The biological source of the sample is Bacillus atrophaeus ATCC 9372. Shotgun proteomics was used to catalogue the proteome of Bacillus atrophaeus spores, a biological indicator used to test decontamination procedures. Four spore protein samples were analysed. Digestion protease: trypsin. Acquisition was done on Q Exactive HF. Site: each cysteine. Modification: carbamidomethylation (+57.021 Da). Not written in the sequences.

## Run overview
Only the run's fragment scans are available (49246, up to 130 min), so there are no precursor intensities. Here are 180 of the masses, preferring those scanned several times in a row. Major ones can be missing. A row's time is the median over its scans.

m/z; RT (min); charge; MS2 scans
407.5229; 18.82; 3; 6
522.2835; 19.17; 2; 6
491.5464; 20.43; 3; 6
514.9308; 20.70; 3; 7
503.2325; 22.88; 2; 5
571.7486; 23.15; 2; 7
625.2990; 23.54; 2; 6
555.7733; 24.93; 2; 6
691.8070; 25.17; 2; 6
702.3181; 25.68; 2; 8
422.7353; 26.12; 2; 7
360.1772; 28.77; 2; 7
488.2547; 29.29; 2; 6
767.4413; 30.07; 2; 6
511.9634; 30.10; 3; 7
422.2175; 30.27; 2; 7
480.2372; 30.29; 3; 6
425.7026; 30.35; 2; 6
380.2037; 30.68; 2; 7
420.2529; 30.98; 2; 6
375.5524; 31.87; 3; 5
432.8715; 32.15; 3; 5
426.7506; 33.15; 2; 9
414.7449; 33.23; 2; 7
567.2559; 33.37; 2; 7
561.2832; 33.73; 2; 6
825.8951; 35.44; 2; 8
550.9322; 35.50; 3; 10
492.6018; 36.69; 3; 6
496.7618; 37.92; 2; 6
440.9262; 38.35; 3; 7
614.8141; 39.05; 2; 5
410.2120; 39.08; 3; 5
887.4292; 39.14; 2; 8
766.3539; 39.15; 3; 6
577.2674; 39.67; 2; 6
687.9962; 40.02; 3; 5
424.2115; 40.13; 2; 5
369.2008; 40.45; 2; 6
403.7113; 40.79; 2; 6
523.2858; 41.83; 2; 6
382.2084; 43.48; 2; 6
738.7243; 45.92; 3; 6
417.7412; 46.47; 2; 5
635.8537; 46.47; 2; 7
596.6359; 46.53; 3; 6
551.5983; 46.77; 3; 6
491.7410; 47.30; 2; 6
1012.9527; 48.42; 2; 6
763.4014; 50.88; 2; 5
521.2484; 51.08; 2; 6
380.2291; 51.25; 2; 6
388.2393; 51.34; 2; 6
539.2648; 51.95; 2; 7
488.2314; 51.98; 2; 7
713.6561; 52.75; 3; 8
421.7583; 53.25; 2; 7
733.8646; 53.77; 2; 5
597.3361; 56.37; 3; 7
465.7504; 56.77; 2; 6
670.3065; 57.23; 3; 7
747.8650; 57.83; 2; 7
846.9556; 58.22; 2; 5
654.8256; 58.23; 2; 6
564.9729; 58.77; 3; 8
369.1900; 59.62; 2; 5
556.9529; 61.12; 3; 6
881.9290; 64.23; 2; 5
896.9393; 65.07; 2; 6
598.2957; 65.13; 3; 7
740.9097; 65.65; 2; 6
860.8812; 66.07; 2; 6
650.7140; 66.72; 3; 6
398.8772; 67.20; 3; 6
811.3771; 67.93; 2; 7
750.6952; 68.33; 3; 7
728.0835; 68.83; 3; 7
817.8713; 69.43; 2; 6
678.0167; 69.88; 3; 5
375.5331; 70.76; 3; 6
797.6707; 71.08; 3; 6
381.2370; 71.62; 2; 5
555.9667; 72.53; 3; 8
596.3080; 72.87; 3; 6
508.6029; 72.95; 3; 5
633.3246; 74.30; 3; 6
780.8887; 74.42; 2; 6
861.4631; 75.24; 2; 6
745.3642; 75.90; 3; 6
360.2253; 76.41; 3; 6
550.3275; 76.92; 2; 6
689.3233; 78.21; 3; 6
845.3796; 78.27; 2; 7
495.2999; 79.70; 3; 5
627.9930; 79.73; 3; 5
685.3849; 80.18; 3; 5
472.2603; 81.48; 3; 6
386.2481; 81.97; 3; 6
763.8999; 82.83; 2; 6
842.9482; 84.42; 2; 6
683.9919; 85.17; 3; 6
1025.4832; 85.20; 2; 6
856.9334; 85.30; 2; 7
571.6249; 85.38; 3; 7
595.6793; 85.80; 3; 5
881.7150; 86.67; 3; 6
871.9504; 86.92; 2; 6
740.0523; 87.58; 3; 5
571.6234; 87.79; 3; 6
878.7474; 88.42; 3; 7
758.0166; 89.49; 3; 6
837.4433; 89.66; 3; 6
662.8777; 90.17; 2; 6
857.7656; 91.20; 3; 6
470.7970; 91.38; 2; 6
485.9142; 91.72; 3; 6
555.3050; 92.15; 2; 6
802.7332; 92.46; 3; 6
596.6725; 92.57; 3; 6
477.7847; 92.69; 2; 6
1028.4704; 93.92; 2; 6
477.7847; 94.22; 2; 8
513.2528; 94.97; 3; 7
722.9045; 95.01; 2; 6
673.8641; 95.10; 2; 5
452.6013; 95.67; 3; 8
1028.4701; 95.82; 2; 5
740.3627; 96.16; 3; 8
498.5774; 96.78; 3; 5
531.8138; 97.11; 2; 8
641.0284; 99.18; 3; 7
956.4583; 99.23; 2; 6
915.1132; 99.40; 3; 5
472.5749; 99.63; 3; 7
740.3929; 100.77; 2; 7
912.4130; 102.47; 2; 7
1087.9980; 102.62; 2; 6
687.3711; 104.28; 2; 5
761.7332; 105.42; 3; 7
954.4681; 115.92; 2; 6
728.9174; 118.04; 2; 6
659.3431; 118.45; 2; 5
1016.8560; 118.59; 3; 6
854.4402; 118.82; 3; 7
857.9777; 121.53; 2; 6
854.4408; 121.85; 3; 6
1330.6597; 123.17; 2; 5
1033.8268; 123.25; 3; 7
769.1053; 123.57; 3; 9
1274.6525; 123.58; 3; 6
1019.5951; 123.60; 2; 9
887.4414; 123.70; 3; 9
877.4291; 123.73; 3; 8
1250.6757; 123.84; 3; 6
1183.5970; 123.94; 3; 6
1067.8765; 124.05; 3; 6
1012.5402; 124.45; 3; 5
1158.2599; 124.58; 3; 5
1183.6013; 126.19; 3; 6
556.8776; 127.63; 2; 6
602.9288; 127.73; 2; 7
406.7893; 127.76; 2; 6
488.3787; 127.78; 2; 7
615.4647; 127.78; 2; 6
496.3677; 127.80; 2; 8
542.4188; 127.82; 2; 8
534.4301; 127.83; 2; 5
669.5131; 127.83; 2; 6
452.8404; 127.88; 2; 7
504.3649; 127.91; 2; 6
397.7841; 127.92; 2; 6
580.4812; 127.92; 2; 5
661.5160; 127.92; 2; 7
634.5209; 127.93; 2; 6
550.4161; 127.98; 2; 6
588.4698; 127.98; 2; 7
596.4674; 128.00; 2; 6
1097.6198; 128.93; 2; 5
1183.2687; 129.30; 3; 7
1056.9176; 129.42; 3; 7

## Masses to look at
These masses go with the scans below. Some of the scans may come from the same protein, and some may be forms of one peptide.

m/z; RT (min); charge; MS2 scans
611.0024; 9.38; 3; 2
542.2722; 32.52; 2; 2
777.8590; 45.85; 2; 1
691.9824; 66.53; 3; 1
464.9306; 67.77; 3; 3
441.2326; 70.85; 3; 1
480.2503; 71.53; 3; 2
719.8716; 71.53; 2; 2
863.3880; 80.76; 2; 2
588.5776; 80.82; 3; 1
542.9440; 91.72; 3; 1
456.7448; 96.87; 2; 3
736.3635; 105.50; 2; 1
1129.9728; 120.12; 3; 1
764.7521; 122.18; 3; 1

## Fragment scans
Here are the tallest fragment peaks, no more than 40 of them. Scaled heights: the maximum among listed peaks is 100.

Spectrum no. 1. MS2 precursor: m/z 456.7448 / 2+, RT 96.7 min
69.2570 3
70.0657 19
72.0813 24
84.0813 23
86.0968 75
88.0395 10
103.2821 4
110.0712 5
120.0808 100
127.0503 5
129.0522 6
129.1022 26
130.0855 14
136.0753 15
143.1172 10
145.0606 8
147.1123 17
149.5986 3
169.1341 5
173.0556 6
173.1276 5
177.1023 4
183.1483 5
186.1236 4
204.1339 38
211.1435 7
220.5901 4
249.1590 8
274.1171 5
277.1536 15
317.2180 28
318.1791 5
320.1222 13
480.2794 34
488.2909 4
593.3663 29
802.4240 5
Possible identities: {"DGFLYLGK": "very high"}
Fragment matches:
69.2570 3 ?
70.0657 19 ?
72.0813 24 ?
84.0813 23 imm K-NH3
86.0968 75 imm L/I
88.0395 10 a1
103.2821 4 ?
110.0712 5 ?
120.0808 100 imm F
127.0503 5 ?
129.0522 6 ?
129.1022 26 y1-H2O
130.0855 14 y1-NH3
136.0753 15 imm Y
143.1172 10 ?
145.0606 8 a2
147.1123 17 y1
149.5986 3 ?
169.1341 5 ?
173.0556 6 b2
173.1276 5 ?
177.1023 4 ?
183.1483 5 ?
186.1236 4 y2-H2O
204.1339 38 y2
211.1435 7 ?
220.5901 4 ?
249.1590 8 internal-LY-CO
274.1171 5 ?
277.1536 15 internal-LY
317.2180 28 y3
318.1791 5 internal-GFL
320.1222 13 b3
480.2794 34 y4
488.2909 4 ?
593.3663 29 y5
802.4240 5 ?

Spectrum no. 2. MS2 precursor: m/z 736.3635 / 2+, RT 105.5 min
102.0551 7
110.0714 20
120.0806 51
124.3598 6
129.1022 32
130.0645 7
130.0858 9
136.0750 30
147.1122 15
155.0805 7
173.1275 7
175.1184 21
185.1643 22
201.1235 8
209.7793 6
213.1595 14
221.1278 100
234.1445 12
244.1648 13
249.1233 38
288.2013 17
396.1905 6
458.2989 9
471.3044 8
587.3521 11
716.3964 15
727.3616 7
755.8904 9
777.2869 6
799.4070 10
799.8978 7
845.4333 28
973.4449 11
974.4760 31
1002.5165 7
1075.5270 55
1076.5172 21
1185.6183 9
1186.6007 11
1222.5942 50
Possible identities: {"TFFTEEEEAVLR isolated at M+1": "very high"}
Fragment matches:
102.0551 7 imm E
110.0714 20 ?
120.0806 51 imm F
124.3598 6 ?
129.1022 32 ?
130.0645 7 ?
130.0858 9 ?
136.0750 30 ?
147.1122 15 ?
155.0805 7 ?
173.1275 7 ?
175.1184 21 y1
185.1643 22 internal-VL-CO
201.1235 8 ?
209.7793 6 ?
213.1595 14 internal-VL
221.1278 100 a2
234.1445 12 ?
244.1648 13 ?
249.1233 38 b2
288.2013 17 y2
396.1905 6 b3
458.2989 9 ?
471.3044 8 ?
587.3521 11 y5
716.3964 15 y6
727.3616 7 ?
755.8904 9 ?
777.2869 6 ?
799.4070 10 ?
799.8978 7 ?
845.4333 28 y7
973.4449 11 ?
974.4760 31 y8
1002.5165 7 ?
1075.5270 55 y9
1076.5172 21 ?
1185.6183 9 ?
1186.6007 11 ?
1222.5942 50 y10

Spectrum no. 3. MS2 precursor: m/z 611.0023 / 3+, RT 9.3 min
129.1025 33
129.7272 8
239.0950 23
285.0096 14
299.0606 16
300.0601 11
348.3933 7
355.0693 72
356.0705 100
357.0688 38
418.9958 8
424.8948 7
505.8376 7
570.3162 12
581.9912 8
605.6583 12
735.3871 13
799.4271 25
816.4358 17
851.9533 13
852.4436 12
Possible identities: no peptide assigned

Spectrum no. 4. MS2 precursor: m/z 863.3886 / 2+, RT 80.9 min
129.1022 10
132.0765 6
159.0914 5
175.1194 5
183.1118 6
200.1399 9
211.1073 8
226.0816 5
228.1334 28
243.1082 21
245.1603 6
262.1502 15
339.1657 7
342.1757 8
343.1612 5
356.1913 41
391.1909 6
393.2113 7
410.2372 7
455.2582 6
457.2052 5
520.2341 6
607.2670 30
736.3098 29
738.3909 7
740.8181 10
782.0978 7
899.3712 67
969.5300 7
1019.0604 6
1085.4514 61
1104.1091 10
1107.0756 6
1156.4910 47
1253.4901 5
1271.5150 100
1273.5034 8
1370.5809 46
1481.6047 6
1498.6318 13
Possible identities: {"INQVDAWYESEESR": "very high"}
Fragment matches:
129.1022 10 ?
132.0765 6 ?
159.0914 5 imm W
175.1194 5 y1
183.1118 6 ?
200.1399 9 a2
211.1073 8 b2-NH3
226.0816 5 ?
228.1334 28 b2
243.1082 21 internal-NQ
245.1603 6 ?
262.1502 15 y2
339.1657 7 b3-NH3
342.1757 8 internal-NQV
343.1612 5 internal-QVD
356.1913 41 b3
391.1909 6 y3
393.2113 7 ?
410.2372 7 ?
455.2582 6 b4
457.2052 5 internal-NQVD
520.2341 6 y4
607.2670 30 y5
736.3098 29 y6
738.3909 7 ?
740.8181 10 y12-H2O²⁺
782.0978 7 ?
899.3712 67 y7
969.5300 7 ?
1019.0604 6 ?
1085.4514 61 y8
1104.1091 10 ?
1107.0756 6 ?
1156.4910 47 y9
1253.4901 5 ?
1271.5150 100 y10
1273.5034 8 ?
1370.5809 46 y11
1481.6047 6 y12-NH3
1498.6318 13 y12

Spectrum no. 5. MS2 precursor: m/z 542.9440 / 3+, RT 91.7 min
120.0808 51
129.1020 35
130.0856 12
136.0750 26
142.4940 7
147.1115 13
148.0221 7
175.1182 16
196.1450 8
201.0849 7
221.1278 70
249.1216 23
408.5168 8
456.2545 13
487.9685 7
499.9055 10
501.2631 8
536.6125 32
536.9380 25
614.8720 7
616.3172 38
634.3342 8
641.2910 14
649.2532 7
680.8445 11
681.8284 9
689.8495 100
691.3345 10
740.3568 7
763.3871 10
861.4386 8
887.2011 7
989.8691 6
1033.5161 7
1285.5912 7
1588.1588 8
Possible identities: {"TFFTEEEEAVLRR": "high"}
Fragment matches:
120.0808 51 imm F
129.1020 35 ?
130.0856 12 ?
136.0750 26 ?
142.4940 7 ?
147.1115 13 ?
148.0221 7 ?
175.1182 16 y1
196.1450 8 ?
201.0849 7 internal-EA
221.1278 70 a2
249.1216 23 b2
408.5168 8 ?
456.2545 13 ?
487.9685 7 ?
499.9055 10 ?
501.2631 8 y8²⁺
536.6125 32 ?
536.9380 25 precursor-H2O³⁺
614.8720 7 ?
616.3172 38 y10²⁺
634.3342 8 ?
641.2910 14 ?
649.2532 7 ?
680.8445 11 y11-H2O²⁺
681.8284 9 ?
689.8495 100 y11²⁺
691.3345 10 ?
740.3568 7 ?
763.3871 10 y12²⁺
861.4386 8 ?
887.2011 7 ?
989.8691 6 ?
1033.5161 7 ?
1285.5912 7 ?
1588.1588 8 ?

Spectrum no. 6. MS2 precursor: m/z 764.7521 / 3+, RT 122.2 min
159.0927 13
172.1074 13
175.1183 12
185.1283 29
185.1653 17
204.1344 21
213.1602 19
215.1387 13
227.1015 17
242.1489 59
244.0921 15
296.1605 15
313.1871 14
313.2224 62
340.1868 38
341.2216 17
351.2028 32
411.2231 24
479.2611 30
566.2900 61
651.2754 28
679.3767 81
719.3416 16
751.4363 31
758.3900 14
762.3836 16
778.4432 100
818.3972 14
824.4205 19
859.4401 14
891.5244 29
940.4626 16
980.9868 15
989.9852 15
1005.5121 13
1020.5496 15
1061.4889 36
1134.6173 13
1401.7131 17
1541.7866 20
Possible identities: {"LAGVPELAPYFNEIVISGAFGK": "high"}
Fragment matches:
159.0927 13 ?
172.1074 13 ?
175.1183 12 ?
185.1283 29 b2
185.1653 17 internal-IV-CO
204.1344 21 y2
213.1602 19 internal-IV
215.1387 13 ?
227.1015 17 internal-PE
242.1489 59 b3
244.0921 15 internal-NE
296.1605 15 ?
313.1871 14 ?
313.2224 62 a4
340.1868 38 y7²⁺
341.2216 17 b4
351.2028 32 y3
411.2231 24 internal-PELA
479.2611 30 y5
566.2900 61 y6
651.2754 28 internal-PYFNE
679.3767 81 y7
719.3416 16 ?
751.4363 31 b8
758.3900 14 ?
762.3836 16 ?
778.4432 100 y8
818.3972 14 ?
824.4205 19 ?
859.4401 14 ?
891.5244 29 y9
940.4626 16 ?
980.9868 15 ?
989.9852 15 ?
1005.5121 13 ?
1020.5496 15 ?
1061.4889 36 ?
1134.6173 13 y11
1401.7131 17 b13
1541.7866 20 y14

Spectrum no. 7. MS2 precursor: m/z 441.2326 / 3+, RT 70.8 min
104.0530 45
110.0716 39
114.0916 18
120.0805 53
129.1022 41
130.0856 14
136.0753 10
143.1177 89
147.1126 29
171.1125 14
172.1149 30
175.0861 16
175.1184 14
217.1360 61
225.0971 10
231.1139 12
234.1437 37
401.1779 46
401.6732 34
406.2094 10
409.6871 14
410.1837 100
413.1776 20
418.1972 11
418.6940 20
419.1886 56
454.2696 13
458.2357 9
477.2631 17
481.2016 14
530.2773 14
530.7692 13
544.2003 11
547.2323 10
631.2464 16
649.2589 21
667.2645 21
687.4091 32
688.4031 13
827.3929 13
Possible identities: {"MLQFDPIKDSK": "very high"}
Fragment matches:
104.0530 45 imm M
110.0716 39 ?
114.0916 18 ?
120.0805 53 imm F
129.1022 41 y1-H2O
130.0856 14 y1-NH3
136.0753 10 ?
143.1177 89 ?
147.1126 29 y1
171.1125 14 ?
172.1149 30 ?
175.0861 16 y3²⁺
175.1184 14 ?
217.1360 61 a2
225.0971 10 ?
231.1139 12 ?
234.1437 37 y2
401.1779 46 ?
401.6732 34 ?
406.2094 10 ?
409.6871 14 ?
410.1837 100 ?
413.1776 20 ?
418.1972 11 ?
418.6940 20 ?
419.1886 56 ?
454.2696 13 ?
458.2357 9 ?
477.2631 17 y4
481.2016 14 ?
530.2773 14 y9-H2O²⁺
530.7692 13 y9-NH3²⁺
544.2003 11 ?
547.2323 10 ?
631.2464 16 ?
649.2589 21 ?
667.2645 21 ?
687.4091 32 y6
688.4031 13 ?
827.3929 13 b7-H2O

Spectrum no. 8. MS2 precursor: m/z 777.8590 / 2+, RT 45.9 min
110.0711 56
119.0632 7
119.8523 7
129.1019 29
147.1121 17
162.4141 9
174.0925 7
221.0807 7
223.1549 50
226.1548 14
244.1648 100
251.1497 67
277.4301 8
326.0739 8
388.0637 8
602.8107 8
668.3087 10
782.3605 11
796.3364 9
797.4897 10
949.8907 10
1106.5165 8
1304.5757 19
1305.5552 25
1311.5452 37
Possible identities: {"HLGCTVNWNNDPK": "high"}
Fragment matches:
110.0711 56 imm H
119.0632 7 ?
119.8523 7 ?
129.1019 29 y1-H2O
147.1121 17 y1
162.4141 9 ?
174.0925 7 ?
221.0807 7 ?
223.1549 50 a2
226.1548 14 y2-H2O
244.1648 100 y2
251.1497 67 b2
277.4301 8 ?
326.0739 8 ?
388.0637 8 ?
602.8107 8 ?
668.3087 10 b6
782.3605 11 b7
796.3364 9 ?
797.4897 10 ?
949.8907 10 ?
1106.5165 8 ?
1304.5757 19 y11
1305.5552 25 ?
1311.5452 37 b11

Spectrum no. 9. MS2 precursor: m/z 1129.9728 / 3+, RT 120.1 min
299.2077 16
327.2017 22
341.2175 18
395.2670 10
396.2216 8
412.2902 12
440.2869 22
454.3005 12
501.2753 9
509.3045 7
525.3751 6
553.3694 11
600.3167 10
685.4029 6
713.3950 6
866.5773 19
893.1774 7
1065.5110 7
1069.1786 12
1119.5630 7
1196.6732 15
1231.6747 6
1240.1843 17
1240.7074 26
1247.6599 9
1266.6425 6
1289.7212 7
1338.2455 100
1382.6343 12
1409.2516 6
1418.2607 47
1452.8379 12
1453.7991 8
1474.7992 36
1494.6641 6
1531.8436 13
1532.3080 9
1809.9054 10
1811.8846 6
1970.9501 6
Possible identities: {"VGGLILCPVSGTAQETALRLEQLDIPVVLAVR": "high"}
Fragment matches:
299.2077 16 a4
327.2017 22 b4
341.2175 18 internal-GGLI
395.2670 10 ?
396.2216 8 ?
412.2902 12 a5
440.2869 22 b5
454.3005 12 ?
501.2753 9 ?
509.3045 7 ?
525.3751 6 a6
553.3694 11 b6
600.3167 10 ?
685.4029 6 a7
713.3950 6 b7
866.5773 19 y8
893.1774 7 ?
1065.5110 7 ?
1069.1786 12 ?
1119.5630 7 ?
1196.6732 15 y22²⁺
1231.6747 6 y23-NH3²⁺
1240.1843 17 y23²⁺
1240.7074 26 ?
1247.6599 9 ?
1266.6425 6 ?
1289.7212 7 y24²⁺
1338.2455 100 y25²⁺
1382.6343 12 ?
1409.2516 6 y26-H2O²⁺
1418.2607 47 y26²⁺
1452.8379 12 ?
1453.7991 8 ?
1474.7992 36 y27²⁺
1494.6641 6 ?
1531.8436 13 ?
1532.3080 9 ?
1809.9054 10 ?
1811.8846 6 ?
1970.9501 6 ?

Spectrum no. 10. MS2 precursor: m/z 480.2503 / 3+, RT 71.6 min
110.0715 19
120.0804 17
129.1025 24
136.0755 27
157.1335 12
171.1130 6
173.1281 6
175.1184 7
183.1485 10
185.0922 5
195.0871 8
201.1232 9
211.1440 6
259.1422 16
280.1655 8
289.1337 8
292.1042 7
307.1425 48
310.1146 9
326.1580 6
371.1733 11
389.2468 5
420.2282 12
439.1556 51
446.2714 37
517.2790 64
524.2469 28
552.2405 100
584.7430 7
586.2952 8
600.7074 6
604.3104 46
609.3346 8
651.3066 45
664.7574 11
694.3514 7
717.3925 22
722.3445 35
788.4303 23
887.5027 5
Possible identities: {"HGDEIVALSPICK": "very high"}
Fragment matches:
110.0715 19 imm H
120.0804 17 ?
129.1025 24 y1-H2O
136.0755 27 ?
157.1335 12 ?
171.1130 6 internal-VA
173.1281 6 internal-LS-CO
175.1184 7 ?
183.1485 10 internal-PI-CO
185.0922 5 internal-SP
195.0871 8 b2
201.1232 9 internal-LS
211.1440 6 internal-PI
259.1422 16 y4²⁺
280.1655 8 ?
289.1337 8 y2-H2O
292.1042 7 b3-H2O
307.1425 48 y2
310.1146 9 b3
326.1580 6 b6²⁺
371.1733 11 internal-PIC
389.2468 5 ?
420.2282 12 y3
439.1556 51 b4
446.2714 37 ?
517.2790 64 y4
524.2469 28 a5
552.2405 100 b5
584.7430 7 ?
586.2952 8 y5-H2O
600.7074 6 ?
604.3104 46 y5
609.3346 8 ?
651.3066 45 b6
664.7574 11 ?
694.3514 7 a7
717.3925 22 y6
722.3445 35 b7
788.4303 23 y7
887.5027 5 y8

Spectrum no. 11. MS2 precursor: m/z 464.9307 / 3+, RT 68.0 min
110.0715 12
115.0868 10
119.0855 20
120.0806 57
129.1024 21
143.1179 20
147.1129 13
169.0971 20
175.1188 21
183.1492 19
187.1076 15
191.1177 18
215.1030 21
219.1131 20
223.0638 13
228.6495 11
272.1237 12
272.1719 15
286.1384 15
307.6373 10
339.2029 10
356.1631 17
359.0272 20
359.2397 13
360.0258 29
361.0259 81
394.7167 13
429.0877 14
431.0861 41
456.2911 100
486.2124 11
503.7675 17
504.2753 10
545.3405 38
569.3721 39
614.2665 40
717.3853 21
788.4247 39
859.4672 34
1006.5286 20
Possible identities: {"SFHNQPILPAIR": "very high"}
Fragment matches:
110.0715 12 imm H
115.0868 10 ?
119.0855 20 ?
120.0806 57 imm F
129.1024 21 ?
143.1179 20 ?
147.1129 13 ?
169.0971 20 ?
175.1188 21 y1
183.1492 19 ?
187.1076 15 ?
191.1177 18 ?
215.1030 21 ?
219.1131 20 ?
223.0638 13 ?
228.6495 11 y4²⁺
272.1237 12 ?
272.1719 15 ?
286.1384 15 ?
307.6373 10 b5²⁺
339.2029 10 internal-QPI
356.1631 17 b6²⁺
359.0272 20 ?
359.2397 13 y3
360.0258 29 ?
361.0259 81 ?
394.7167 13 ?
429.0877 14 ?
431.0861 41 ?
456.2911 100 y4
486.2124 11 b4
503.7675 17 ?
504.2753 10 ?
545.3405 38 ?
569.3721 39 y5
614.2665 40 b5
717.3853 21 ?
788.4247 39 ?
859.4672 34 ?
1006.5286 20 ?
Looks chimeric with: VDGIFAAGDIREK (3+, m/z 464.25): y1 147.1129, b2 215.1030, b3 272.1237, y4 545.3405, y6 717.3853, y7 788.4247, y8 859.4672, y9 1006.5286

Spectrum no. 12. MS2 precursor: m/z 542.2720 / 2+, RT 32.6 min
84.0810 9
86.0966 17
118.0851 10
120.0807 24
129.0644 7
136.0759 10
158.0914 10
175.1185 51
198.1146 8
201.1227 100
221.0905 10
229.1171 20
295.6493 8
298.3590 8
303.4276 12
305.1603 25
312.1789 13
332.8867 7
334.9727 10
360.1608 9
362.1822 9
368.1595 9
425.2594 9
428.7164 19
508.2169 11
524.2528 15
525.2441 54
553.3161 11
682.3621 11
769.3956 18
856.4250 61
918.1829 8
Possible identities: none found

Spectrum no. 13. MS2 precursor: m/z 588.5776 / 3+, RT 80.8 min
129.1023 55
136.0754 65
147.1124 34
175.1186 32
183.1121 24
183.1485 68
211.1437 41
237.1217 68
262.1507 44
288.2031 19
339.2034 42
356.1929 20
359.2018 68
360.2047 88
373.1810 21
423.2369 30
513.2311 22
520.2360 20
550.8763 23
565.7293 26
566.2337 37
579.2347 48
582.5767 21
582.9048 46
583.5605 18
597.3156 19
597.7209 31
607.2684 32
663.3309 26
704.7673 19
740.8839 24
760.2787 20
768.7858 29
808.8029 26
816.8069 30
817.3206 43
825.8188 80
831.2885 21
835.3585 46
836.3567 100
Relative to scan 4, the neutral mass is about 37.95 Da heavier. Recurring here: scan 4's b3, y1, y2, y4 and y5.
Possible identities: {"INQVDAWYESEESR, carrying a calcium ion in place of two protons (+37.947 Da) at an undetermined site": "high"}
Fragment matches:
129.1023 55 ?
136.0754 65 imm Y
147.1124 34 ?
175.1186 32 y1
183.1121 24 ?
183.1485 68 ?
211.1437 41 ?
237.1217 68 ?
262.1507 44 y2
288.2031 19 ?
339.2034 42 ?
356.1929 20 b3
359.2018 68 ?
360.2047 88 ?
373.1810 21 y3-H2O
423.2369 30 ?
513.2311 22 ?
520.2360 20 y4
550.8763 23 ?
565.7293 26 ?
566.2337 37 ?
579.2347 48 ?
582.5767 21 precursor-H2O³⁺
582.9048 46 precursor-NH3³⁺
583.5605 18 ?
597.3156 19 ?
597.7209 31 y9²⁺
607.2684 32 y5
663.3309 26 ?
704.7673 19 y11²⁺
740.8839 24 ?
760.2787 20 y12-NH3²⁺
768.7858 29 ?
808.8029 26 ?
816.8069 30 y13-H2O²⁺
817.3206 43 ?
825.8188 80 y13²⁺
831.2885 21 ?
835.3585 46 ?
836.3567 100 ?

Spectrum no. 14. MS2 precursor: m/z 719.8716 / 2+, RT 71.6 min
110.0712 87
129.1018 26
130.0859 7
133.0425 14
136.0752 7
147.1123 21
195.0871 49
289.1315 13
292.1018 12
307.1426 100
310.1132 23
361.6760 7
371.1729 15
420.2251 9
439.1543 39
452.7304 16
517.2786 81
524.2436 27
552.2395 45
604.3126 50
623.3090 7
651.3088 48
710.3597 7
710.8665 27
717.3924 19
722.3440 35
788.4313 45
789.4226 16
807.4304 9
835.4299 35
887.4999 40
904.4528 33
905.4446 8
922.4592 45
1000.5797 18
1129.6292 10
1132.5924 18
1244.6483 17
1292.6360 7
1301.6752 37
The same neutral mass as scan 10, in a different charge state and at about the same time. Recurring here: scan 10's b7, y2, y3, y4, y5, y6, y7 and y8.
Possible identities: {"HGDEIVALSPICK": "very high"}
Fragment matches:
110.0712 87 imm H
129.1018 26 y1-H2O
130.0859 7 y1-NH3
133.0425 14 imm C(cam)
136.0752 7 ?
147.1123 21 y1
195.0871 49 b2
289.1315 13 y2-H2O
292.1018 12 b3-H2O
307.1426 100 y2
310.1132 23 b3
361.6760 7 b7²⁺
371.1729 15 internal-PIC
420.2251 9 y3
439.1543 39 b4
452.7304 16 b9-H2O²⁺
517.2786 81 y4
524.2436 27 a5
552.2395 45 b5
604.3126 50 y5
623.3090 7 a6
651.3088 48 b6
710.3597 7 ?
710.8665 27 precursor-H2O²⁺
717.3924 19 y6
722.3440 35 b7
788.4313 45 y7
789.4226 16 ?
807.4304 9 a8
835.4299 35 b8
887.4999 40 y8
904.4528 33 b9-H2O
905.4446 8 ?
922.4592 45 b9
1000.5797 18 y9
1129.6292 10 y10
1132.5924 18 b11
1244.6483 17 y11
1292.6360 7 b12
1301.6752 37 y12

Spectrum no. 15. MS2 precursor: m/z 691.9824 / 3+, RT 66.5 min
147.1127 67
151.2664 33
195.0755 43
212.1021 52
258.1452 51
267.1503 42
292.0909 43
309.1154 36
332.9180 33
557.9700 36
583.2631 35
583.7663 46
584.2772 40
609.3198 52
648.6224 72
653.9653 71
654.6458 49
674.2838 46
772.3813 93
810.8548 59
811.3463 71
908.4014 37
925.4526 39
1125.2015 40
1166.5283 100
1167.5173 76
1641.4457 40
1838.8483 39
Possible identities: {"NPNKFFCPCHYGLYEK": "high"}
Fragment matches:
147.1127 67 y1
151.2664 33 ?
195.0755 43 b2-NH3
212.1021 52 b2
258.1452 51 y2-H2O
267.1503 42 ?
292.0909 43 ?
309.1154 36 b3-NH3
332.9180 33 ?
557.9700 36 ?
583.2631 35 internal-KFFC
583.7663 46 y9²⁺
584.2772 40 b5-NH3
609.3198 52 y5
648.6224 72 ?
653.9653 71 y15³⁺
654.6458 49 ?
674.2838 46 ?
772.3813 93 y6
810.8548 59 y12²⁺
811.3463 71 ?
908.4014 37 b7
925.4526 39 ?
1125.2015 40 ?
1166.5283 100 y9
1167.5173 76 ?
1641.4457 40 ?
1838.8483 39 ?

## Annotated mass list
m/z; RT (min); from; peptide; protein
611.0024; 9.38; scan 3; unlabelled; -
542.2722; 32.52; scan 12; unlabelled; -
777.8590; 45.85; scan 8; HLGCTVNWNNDPK; Menaquinol:cytochrome c oxidoreductase (Iron-sulfur subunit) (A0ABM5LY30)
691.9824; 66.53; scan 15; NPNKFFCPCHYGLYEK; Menaquinol:cytochrome c oxidoreductase (Iron-sulfur subunit) (A0ABM5LY30)
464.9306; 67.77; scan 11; SFHNQPILPAIR; Glycerol uptake operon antiterminator regulatory protein (A0ABM5LUI1)
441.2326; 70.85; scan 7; MLQFDPIKDSK; mrnC
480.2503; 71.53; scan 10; HGDEIVALSPICK; Menaquinol:cytochrome c oxidoreductase (Iron-sulfur subunit) (A0ABM5LY30)
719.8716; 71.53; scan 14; HGDEIVALSPICK; Menaquinol:cytochrome c oxidoreductase (Iron-sulfur subunit) (A0ABM5LY30)
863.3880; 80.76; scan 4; INQVDAWYESEESR; Menaquinol:cytochrome c oxidoreductase (Iron-sulfur subunit) (A0ABM5LY30)
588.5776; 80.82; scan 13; INQVDAWYESEESR, carrying a calcium ion in place of two protons (+37.947 Da) at an undetermined site; Menaquinol:cytochrome c oxidoreductase (Iron-sulfur subunit) (A0ABM5LY30)
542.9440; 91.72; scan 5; TFFTEEEEAVLRR; mrnC
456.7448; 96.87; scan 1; DGFLYLGK; Menaquinol:cytochrome c oxidoreductase (Iron-sulfur subunit) (A0ABM5LY30)
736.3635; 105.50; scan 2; TFFTEEEEAVLR isolated at M+1; mrnC
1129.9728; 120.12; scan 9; VGGLILCPVSGTAQETALRLEQLDIPVVLAVR; Transcriptional regulator (A0ABM5LTS6)
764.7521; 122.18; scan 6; LAGVPELAPYFNEIVISGAFGK; Phosphoserine phosphatase (A0ABN3ZGJ0)

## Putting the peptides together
- Scans 1, 4, 8, 10, 13, 14 and 15: 5 peptides of Menaquinol:cytochrome c oxidoreductase (Iron-sulfur subunit) (BATR1942_09150, A0ABM5LY30). These scans cover residues 69-82, 89-130 and 153-160 of its 167 residues.
- Scans 2, 5 and 7: 3 peptides of Mini-ribonuclease 3 (mrnC, A0ABN3ZG10). These scans cover residues 1-11 and 69-81 of its 143 residues.